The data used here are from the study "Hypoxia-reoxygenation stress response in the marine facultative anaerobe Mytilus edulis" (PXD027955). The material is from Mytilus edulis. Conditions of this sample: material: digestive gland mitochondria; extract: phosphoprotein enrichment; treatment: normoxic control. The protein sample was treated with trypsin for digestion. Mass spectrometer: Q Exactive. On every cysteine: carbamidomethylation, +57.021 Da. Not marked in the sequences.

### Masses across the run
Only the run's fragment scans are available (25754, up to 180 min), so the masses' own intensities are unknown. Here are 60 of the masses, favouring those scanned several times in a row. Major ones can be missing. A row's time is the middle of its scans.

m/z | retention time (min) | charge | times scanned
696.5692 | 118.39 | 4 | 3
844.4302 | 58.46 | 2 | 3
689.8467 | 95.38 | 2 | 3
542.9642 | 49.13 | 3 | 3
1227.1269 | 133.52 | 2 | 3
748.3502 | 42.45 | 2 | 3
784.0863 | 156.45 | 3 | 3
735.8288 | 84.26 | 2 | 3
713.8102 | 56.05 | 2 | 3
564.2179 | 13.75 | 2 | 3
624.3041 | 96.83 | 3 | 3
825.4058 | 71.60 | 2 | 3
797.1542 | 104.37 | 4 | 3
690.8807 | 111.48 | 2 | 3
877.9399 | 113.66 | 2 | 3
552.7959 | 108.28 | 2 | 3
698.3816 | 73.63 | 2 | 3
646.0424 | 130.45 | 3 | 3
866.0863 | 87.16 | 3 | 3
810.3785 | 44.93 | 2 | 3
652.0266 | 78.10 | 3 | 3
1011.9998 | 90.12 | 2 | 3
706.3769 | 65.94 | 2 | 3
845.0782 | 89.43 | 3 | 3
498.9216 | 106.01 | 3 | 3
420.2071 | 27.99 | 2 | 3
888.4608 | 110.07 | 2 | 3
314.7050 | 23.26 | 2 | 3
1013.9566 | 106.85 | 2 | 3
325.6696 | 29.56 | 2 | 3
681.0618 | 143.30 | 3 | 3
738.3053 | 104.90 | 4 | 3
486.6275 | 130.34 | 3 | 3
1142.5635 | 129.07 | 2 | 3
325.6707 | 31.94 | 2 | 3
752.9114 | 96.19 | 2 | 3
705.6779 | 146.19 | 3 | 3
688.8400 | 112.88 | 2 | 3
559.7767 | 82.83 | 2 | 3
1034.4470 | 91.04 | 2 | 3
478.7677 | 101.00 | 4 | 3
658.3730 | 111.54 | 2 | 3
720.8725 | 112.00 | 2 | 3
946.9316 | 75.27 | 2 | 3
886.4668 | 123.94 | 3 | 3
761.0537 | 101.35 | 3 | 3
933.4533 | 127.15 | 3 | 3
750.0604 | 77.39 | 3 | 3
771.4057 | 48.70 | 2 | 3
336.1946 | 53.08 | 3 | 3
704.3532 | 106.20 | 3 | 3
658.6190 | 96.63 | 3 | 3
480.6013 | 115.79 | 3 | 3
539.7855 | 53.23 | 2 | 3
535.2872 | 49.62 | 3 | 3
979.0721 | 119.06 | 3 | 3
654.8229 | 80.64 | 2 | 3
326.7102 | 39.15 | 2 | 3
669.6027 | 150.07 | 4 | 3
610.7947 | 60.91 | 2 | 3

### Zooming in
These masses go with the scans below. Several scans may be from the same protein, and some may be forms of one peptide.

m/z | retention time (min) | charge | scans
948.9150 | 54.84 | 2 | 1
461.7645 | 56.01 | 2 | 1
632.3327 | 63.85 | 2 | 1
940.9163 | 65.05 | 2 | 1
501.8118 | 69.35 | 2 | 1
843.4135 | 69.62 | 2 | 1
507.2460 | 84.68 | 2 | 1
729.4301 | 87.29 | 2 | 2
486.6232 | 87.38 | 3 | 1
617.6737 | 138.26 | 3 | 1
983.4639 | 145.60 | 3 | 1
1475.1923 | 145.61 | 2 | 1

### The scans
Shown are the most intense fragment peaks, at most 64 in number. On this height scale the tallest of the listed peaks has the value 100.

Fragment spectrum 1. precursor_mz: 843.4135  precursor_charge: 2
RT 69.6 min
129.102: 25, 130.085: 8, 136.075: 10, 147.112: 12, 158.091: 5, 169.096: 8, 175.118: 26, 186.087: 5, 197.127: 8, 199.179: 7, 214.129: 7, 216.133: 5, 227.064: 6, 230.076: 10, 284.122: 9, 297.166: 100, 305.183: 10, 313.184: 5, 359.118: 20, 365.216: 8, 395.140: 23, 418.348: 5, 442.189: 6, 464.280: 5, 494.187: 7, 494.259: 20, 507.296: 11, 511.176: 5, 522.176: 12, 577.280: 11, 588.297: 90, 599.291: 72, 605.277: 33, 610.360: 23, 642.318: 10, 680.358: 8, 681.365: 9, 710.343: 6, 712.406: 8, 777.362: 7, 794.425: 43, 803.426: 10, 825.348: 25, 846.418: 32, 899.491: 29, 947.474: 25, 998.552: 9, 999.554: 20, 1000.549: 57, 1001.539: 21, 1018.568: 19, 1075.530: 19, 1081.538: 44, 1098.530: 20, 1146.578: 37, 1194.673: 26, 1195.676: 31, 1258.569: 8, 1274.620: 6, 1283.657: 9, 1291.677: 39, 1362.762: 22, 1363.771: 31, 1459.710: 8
Marked peaks: y1-H2O (129.102), y1-NH3 (130.085), y1 (147.112), int. PA (169.096), b2 (214.129), int. ADP (284.122), b3-H3PO4 (297.166), y3 (305.183), b3 (395.140), int. PADSA (442.189), int. PPIAD (494.259), b5-H3PO4 (507.296), a5 (577.280), y6 (588.297), b5 (605.277), parent-H3PO4++ (794.425), b10-H3PO4 (1000.549), y11 (1081.538), b10 (1098.530), b13-H3PO4 (1283.657), y13 (1291.677)
Peptide: RGT[Phospho]PLPPIADPADSAK (confidence 75%) / anything else (confidence 25%)

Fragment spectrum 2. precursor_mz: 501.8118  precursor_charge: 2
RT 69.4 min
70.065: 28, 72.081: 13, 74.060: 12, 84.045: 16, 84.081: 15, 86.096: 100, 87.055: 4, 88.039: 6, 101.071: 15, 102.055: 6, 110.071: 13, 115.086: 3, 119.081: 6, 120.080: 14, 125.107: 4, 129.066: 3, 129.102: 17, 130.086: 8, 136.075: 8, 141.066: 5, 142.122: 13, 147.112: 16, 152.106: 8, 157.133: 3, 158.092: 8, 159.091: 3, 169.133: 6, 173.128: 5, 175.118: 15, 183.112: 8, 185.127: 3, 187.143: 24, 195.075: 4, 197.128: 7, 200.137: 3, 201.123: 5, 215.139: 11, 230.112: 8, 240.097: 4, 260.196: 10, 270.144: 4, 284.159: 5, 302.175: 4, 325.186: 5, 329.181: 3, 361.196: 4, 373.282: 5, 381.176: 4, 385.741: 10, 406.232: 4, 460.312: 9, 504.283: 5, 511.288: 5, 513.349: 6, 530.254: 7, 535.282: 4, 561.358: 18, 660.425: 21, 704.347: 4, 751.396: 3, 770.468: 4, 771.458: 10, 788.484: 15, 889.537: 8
Marked peaks: Imm-V (72.081), Imm-T (74.060), Imm-Q-NH3 (84.045), Imm-K-NH3 (84.081), Imm-L/I (86.096), Imm-Q (101.071), y1-H2O (129.102), y1-NH3 (130.086), y1 (147.112), int. VT-CO (173.128), int. VT-H2O (183.112), a2 (187.143), b2-H2O (197.128), int. VT (201.123), b2 (215.139), int. TQ (230.112), y2 (260.196), b3-H2O (325.186), int. TQV (329.181), y3 (373.282), y7-H2O++ (385.741), y4 (460.312), y5 (561.358), y6 (660.425), y7-H2O (770.468), y7-NH3 (771.458), y7 (788.484), y8 (889.537)
Peptide: LTQVTSLLK (confidence 99%)

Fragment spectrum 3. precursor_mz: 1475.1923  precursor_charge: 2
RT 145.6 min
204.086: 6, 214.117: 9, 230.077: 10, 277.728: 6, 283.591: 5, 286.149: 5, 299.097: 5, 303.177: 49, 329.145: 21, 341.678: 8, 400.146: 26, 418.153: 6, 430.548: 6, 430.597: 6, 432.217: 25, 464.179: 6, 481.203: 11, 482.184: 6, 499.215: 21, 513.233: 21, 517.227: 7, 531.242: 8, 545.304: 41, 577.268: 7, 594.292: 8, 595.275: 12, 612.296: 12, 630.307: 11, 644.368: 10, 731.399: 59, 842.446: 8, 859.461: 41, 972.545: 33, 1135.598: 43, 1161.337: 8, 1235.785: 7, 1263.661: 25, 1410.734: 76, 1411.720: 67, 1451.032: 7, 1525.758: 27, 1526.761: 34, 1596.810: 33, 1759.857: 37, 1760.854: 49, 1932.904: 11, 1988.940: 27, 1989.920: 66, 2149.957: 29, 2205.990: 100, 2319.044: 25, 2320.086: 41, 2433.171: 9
Marked peaks: b2 (214.117), int. ND (230.077), y2-NH3 (286.149), y2 (303.177), b3 (329.145), int. NDST (418.153), y3 (432.217), b5-H2O (499.215), b5 (517.227), y4 (545.304), b6-H2O (612.296), b6 (630.307), y5 (644.368), y6 (731.399), y7-NH3 (842.446), y7 (859.461), y8 (972.545), y9 (1135.598), y10 (1263.661), y11 (1410.734), y12 (1525.758), y12 iso1 (1526.761), y13 (1596.810), y14 (1759.857), y14 iso1 (1760.854), y17 (1988.940), y19 (2205.990), y20 (2319.044)
Peptide: VNDSTIIGCGGDYADFQYLQSVIEQR selected as M+1 (confidence 99%)

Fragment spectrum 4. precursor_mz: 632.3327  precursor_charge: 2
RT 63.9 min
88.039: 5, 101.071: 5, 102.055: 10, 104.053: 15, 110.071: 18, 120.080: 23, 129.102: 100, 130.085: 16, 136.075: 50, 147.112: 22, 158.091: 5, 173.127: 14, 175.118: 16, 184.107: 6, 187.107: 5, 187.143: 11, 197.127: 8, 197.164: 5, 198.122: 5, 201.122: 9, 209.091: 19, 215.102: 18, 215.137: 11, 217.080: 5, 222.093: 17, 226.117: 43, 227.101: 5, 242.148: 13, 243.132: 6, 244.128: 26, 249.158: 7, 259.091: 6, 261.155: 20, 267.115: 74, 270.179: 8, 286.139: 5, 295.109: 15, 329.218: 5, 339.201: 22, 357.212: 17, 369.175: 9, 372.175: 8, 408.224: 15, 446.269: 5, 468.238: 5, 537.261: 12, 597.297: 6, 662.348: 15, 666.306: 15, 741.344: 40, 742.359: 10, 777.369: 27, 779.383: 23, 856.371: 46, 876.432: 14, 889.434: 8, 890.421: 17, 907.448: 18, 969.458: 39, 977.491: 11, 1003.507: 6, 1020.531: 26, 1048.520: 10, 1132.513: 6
Marked peaks: a1 (88.039), Imm-Q (101.071), Imm-E (102.055), Imm-F (120.080), y1-H2O (129.102), y1-NH3 (130.085), y1 (147.112), b2-H2O (226.117), b2-NH3 (227.101), b2 (244.128), y2 (261.155), a3 (329.218), b3-H2O (339.201), b3 (357.212), int. LEE (372.175), y3 (408.224), y4 (537.261), y5 (666.306), y6 (779.383), y7-H2O (889.434), y7-NH3 (890.421), y7 (907.448), b8 (1003.507), y8 (1020.531)
Peptide: DKLQLEEFNK (confidence 99%)

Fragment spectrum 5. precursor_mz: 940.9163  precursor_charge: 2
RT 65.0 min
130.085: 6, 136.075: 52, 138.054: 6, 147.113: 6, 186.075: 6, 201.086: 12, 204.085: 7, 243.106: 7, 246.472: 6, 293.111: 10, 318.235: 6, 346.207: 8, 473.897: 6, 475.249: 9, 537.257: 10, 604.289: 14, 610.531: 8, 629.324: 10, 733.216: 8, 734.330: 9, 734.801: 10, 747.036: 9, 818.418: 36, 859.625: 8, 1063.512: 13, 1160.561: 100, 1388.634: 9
Marked peaks: y1-NH3 (130.085), Imm-Y (136.075), y1 (147.113), b2 (201.086), int. YE (293.111), y3 (346.207), y4 (475.249), y5 (604.289), y7 (818.418), y9 (1063.512), y10 (1160.561), y12 (1388.634)
Peptide: EAYENNPNMTLEEAQK (confidence 99%)

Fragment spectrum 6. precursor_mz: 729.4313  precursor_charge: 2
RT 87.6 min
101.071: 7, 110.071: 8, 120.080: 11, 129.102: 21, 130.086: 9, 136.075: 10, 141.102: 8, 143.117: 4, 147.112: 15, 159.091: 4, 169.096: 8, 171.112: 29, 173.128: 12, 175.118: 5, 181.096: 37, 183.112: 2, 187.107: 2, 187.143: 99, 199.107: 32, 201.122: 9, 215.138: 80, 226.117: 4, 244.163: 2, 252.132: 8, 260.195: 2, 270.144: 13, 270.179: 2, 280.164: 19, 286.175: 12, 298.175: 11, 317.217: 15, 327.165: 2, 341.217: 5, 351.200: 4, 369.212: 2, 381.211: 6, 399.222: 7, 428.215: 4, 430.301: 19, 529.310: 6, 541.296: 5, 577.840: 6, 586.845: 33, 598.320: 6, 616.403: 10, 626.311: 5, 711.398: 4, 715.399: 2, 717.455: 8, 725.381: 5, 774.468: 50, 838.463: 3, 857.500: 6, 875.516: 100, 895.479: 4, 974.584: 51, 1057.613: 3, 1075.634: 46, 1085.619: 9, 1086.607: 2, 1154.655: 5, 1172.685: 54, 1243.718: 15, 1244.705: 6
Marked peaks: y1-H2O (129.102), y1-NH3 (130.086), int. AP-CO (141.102), int. LG-CO (143.117), y1 (147.112), int. AP (169.096), int. LG (171.112), int. TV-CO (173.128), int. PT-H2O (181.096), int. TV-H2O (183.112), int. SV (187.107), a2 (187.143), int. PT (199.107), int. TV (201.122), b2 (215.138), int. APT-H2O (252.132), y2 (260.195), int. APT (270.144), int. VLG (270.179), int. PTV-H2O (280.164), b3 (286.175), int. PTV (298.175), y3 (317.217), int. APTV (369.212), int. PTVT (399.222), y4 (430.301), y11-H2O++ (529.310), y12-H2O++ (577.840), y12++ (586.845), y6 (616.403), y8 (774.468), y9-H2O (857.500), y9 (875.516), y10 (974.584), y11-H2O (1057.613), y11 (1075.634), y12 (1172.685), y13 (1243.718)
Peptide: TLAPTVTGTSVLGIK (confidence 99%)

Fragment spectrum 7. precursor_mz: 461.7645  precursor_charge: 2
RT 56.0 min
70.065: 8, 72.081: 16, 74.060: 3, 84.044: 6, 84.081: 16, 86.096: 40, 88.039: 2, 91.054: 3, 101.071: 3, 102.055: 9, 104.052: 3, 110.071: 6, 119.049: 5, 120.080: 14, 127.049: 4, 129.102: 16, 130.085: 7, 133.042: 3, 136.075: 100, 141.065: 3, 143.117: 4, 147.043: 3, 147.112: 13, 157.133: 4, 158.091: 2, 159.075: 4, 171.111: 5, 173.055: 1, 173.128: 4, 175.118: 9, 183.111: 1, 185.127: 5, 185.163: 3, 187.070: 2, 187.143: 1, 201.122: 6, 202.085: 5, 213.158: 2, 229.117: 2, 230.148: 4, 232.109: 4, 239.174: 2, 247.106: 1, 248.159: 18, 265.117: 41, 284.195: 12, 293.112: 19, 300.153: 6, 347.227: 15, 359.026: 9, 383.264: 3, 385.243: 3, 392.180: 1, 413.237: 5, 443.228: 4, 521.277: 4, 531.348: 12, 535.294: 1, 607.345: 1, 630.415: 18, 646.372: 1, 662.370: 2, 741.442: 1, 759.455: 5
Marked peaks: Imm-V (72.081), Imm-T (74.060), Imm-E-H2O (84.044), Imm-K-NH3 (84.081), Imm-L/I (86.096), Imm-E (102.055), y1-H2O (129.102), y1-NH3 (130.085), Imm-Y (136.075), int. VA-CO (143.117), y1 (147.112), int. AI-CO (157.133), int. VA (171.111), int. VT-CO (173.128), int. VT-H2O (183.111), int. AI (185.127), int. IV-CO (185.163), int. VT (201.122), int. IV (213.158), int. EV (229.117), y2-H2O (230.148), y2 (248.159), a2 (265.117), int. VAI (284.195), b2 (293.112), int. EVA (300.153), y3 (347.227), int. VAIV (383.264), int. AIVT (385.243), b3 (392.180), int. EVAI (413.237), y5 (531.348), y6 (630.415), y7-H2O (741.442), y7 (759.455)
Peptide: YEVAIVTK (confidence 99%)

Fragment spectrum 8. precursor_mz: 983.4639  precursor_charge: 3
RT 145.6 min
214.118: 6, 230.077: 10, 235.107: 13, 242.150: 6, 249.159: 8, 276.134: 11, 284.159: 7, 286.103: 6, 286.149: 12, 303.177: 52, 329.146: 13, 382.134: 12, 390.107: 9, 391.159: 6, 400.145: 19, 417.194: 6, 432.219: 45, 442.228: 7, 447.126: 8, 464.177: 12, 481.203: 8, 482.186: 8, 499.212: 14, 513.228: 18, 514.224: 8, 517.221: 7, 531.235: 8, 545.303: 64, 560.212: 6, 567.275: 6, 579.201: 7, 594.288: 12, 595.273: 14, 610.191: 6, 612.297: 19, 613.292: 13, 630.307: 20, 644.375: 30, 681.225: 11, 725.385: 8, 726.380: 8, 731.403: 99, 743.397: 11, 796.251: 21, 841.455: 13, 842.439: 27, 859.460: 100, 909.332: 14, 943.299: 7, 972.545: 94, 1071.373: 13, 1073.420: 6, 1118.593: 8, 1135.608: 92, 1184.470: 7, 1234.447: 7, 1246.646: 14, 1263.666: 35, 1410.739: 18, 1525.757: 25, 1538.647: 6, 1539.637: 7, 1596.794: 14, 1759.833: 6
Marked peaks: b2 (214.118), int. ND (230.077), int. YA (235.107), int. LQ (242.150), int. FQ (276.134), y2-NH3 (286.149), y2 (303.177), b3 (329.146), int. CGGD (390.107), int. DFQ (391.159), int. DSTI (417.194), y3 (432.219), b5-H2O (499.212), b5 (517.221), y4 (545.303), b6-H2O (612.297), b6 (630.307), y5 (644.375), b7-H2O (725.385), y6 (731.403), b7 (743.397), y7-H2O (841.455), y7-NH3 (842.439), y7 (859.460), y8 (972.545), y9-NH3 (1118.593), y9 (1135.608), y10-NH3 (1246.646), y10 (1263.666), y11 (1410.739), y12 (1525.757), b15 (1538.647), b15 iso1 (1539.637), y13 (1596.794)
Peptide: VNDSTIIGCGGDYADFQYLQSVIEQR (confidence 99%)

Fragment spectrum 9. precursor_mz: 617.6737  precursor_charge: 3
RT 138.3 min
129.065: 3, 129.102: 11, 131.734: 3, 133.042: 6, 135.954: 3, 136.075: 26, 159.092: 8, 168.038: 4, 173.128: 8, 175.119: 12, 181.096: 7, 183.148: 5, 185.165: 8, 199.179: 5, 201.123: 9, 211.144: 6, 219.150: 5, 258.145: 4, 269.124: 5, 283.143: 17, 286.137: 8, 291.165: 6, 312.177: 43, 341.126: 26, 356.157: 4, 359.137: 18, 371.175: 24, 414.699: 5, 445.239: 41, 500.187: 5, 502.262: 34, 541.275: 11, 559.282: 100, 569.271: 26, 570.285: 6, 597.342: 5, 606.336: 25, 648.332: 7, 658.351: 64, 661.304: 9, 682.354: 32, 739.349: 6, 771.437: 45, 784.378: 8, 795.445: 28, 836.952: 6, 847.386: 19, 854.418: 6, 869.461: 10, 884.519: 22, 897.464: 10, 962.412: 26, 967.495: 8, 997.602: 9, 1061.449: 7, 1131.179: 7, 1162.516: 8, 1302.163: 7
Marked peaks: y1-H2O (129.102), Imm-C(cam) (133.042), int. LP-CO (183.148), int. LP (211.144), a3 (258.145), int. GGPG (269.124), b3 (286.137), y3 (291.165), int. PTC-H2O (341.126), int. PTC (359.137), int. CPI (371.175), y5 (445.239), y6 (502.262), y7-H2O (541.275), y7 (559.282), int. PTCPI (569.271), y8 (658.351), int. PTCPII (682.354), y9 (771.437), b8 (854.418), y10 (884.519), b9 (967.495), y11 (997.602)
Peptide: DGLPTCPIILIVGGPGSGK (confidence 99%)

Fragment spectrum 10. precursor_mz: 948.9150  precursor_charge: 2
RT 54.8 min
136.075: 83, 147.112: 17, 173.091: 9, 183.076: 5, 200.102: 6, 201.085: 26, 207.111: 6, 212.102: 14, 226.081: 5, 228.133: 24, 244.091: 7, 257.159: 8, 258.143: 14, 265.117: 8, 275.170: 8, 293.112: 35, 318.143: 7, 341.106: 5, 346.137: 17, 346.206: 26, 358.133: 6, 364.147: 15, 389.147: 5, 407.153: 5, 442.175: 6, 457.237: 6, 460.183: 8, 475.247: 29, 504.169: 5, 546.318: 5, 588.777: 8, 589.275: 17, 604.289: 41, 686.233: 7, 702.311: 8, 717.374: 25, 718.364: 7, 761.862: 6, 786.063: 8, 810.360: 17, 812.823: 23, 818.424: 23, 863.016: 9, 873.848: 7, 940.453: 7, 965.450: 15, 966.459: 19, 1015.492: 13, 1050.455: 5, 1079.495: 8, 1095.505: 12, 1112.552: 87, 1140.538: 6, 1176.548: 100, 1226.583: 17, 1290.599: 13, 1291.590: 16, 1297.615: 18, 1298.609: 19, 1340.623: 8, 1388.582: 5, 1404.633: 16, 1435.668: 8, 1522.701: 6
Relative to scan 5, the neutral mass is about 16.00 Da heavier. The peaks in common include scan 5's b2, y1, y3, y4, y5 and y7. Moved by the same mass: that scan's y9 to 1079.495, y10 to 1176.548, y12 to 1404.633.
Marked peaks: Imm-Y (136.075), y1 (147.112), a2 (173.091), b2-H2O (183.076), int. AQ (200.102), b2 (201.085), int. NP (212.102), int. EN-H2O (226.081), int. EN (244.091), y2-H2O (257.159), y2-NH3 (258.143), int. YE-CO (265.117), y2 (275.170), int. YE (293.112), b3-H2O (346.137), y3 (346.206), int. ENN (358.133), b3 (364.147), int. YEN (407.153), y4-H2O (457.237), int. PNM[Oxidation]T (460.183), y4 (475.247), y10++ (588.777), y5 (604.289), int. PNM[Oxidation]TLE (702.311), y6 (717.374), y7 (818.424), y8 (965.450), y9-CH4SO (1015.492), y9 (1079.495), y10-CH4SO (1112.552), y10 (1176.548), y11 (1290.599), y12 (1404.633)
Peptide: EAYENNPNM[Oxidation]TLEEAQK (confidence 99%)

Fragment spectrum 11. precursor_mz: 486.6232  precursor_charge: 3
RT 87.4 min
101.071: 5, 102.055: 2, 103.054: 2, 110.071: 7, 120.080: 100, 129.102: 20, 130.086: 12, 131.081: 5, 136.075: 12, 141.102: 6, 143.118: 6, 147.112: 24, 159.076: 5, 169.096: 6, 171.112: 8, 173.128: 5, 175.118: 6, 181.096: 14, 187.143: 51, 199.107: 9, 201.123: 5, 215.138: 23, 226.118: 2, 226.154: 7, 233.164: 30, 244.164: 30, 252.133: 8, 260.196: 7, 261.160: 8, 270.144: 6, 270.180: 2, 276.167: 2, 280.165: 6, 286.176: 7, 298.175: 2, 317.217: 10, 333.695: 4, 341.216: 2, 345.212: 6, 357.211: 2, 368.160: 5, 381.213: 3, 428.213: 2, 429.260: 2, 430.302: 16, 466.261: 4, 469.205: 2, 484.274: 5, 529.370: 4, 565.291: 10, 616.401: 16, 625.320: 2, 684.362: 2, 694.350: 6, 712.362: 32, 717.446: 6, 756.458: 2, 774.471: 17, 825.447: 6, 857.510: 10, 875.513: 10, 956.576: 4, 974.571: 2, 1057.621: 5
Same neutral mass as scan 6, at another charge and at about the same time. The peaks in common include scan 6's y1, y2, y3, y4, y6, y8, y9 and y10.
Marked peaks: y1-H2O (129.102), y1-NH3 (130.086), y1 (147.112), a2 (187.143), b2 (215.138), int. APT-H2O (252.133), y2 (260.196), int. APT (270.144), int. VLG (270.180), int. PTV-H2O (280.165), b3 (286.176), int. PTV (298.175), y3 (317.217), int. SVLG (357.211), y9-H2O++ (429.260), y4 (430.302), b5-H2O (466.261), b5 (484.274), y5 (529.370), y6 (616.401), y7 (717.446), y8-H2O (756.458), y8 (774.471), y9-H2O (857.510), y9 (875.513), y10-H2O (956.576), y10 (974.571), y11-H2O (1057.621)
Peptide: TLAPTVTGTSVLGIK (confidence 99%)

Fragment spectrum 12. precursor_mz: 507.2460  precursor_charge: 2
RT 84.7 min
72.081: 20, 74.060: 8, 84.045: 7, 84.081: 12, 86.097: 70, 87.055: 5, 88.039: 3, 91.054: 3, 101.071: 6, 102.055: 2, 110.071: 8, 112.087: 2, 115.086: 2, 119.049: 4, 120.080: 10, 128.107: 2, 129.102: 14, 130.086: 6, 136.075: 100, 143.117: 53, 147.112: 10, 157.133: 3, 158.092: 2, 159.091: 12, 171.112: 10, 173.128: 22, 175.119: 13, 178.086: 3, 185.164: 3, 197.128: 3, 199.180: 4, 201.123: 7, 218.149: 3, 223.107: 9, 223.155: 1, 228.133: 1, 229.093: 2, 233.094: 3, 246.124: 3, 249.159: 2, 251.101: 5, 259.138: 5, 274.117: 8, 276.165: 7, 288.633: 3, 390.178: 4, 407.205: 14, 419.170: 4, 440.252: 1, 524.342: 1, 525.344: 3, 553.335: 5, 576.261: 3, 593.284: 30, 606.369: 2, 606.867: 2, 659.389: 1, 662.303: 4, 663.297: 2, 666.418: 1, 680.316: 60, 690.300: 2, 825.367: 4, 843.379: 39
Marked peaks: Imm-T (74.060), Imm-L/I (86.097), Imm-R-NH3 (112.087), Imm-Y (136.075), a2 (143.117), y1-NH3 (158.092), Imm-W (159.091), b2 (171.112), y1 (175.119), int. YS-CO (223.107), int. MT (233.094), int. SW-CO (246.124), int. YS (251.101), y2-NH3 (259.138), int. SW (274.117), y2 (276.165), y4-NH3++ (288.633), y3-NH3 (390.178), y3 (407.205), int. WMT (419.170), y4-NH3 (576.261), y4 (593.284), y5-H2O (662.303), y5 (680.316), y6-H2O (825.367), y6 (843.379)
Peptide: GLYSWMTR (confidence 99%)

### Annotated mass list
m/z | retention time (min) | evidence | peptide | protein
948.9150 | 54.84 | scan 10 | EAYENNPNM[Oxidation]TLEEAQK | Proteasome subunit beta (A0A8S3RB77)
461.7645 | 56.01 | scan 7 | YEVAIVTK | Proteasome subunit beta (A0A8S3RB77)
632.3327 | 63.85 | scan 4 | DKLQLEEFNK | Adk (A0A8S3S612)
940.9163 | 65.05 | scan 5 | EAYENNPNMTLEEAQK | Proteasome subunit beta (A0A8S3RB77)
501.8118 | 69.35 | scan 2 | LTQVTSLLK | Adk (A0A8S3S612)
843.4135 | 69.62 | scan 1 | RGT[Phospho]PLPPIADPADSAK (uncertain) | Adk (A0A8S3S612), if the peptide is right
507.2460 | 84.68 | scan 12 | GLYSWMTR | Proteasome subunit beta (A0A8S3RB77)
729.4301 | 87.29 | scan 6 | TLAPTVTGTSVLGIK | Proteasome subunit beta (A0A8S3RB77)
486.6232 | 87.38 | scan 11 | TLAPTVTGTSVLGIK | Proteasome subunit beta (A0A8S3RB77)
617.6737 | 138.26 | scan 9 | DGLPTCPIILIVGGPGSGK | Adk (A0A8S3S612)
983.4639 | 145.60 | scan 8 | VNDSTIIGCGGDYADFQYLQSVIEQR | Proteasome subunit beta (A0A8S3RB77)
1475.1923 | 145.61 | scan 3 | VNDSTIIGCGGDYADFQYLQSVIEQR selected as M+1 | Proteasome subunit beta (A0A8S3RB77)

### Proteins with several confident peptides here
- Scans 2, 4 and 9: 3 peptides of Adk (MEDL_29459, A0A8S3S612). These scans cover residues 176-184, 417-435 and 515-524 of its 845 residues. Scan 1 may belong here too.
- Scans 3, 5, 6, 7, 8, 10, 11 and 12: 5 peptides of Proteasome subunit beta (MEDL_16952, A0A8S3RB77). These scans cover residues 44-58, 88-113, 130-137, 195-210 and 230-237 of its 262 residues.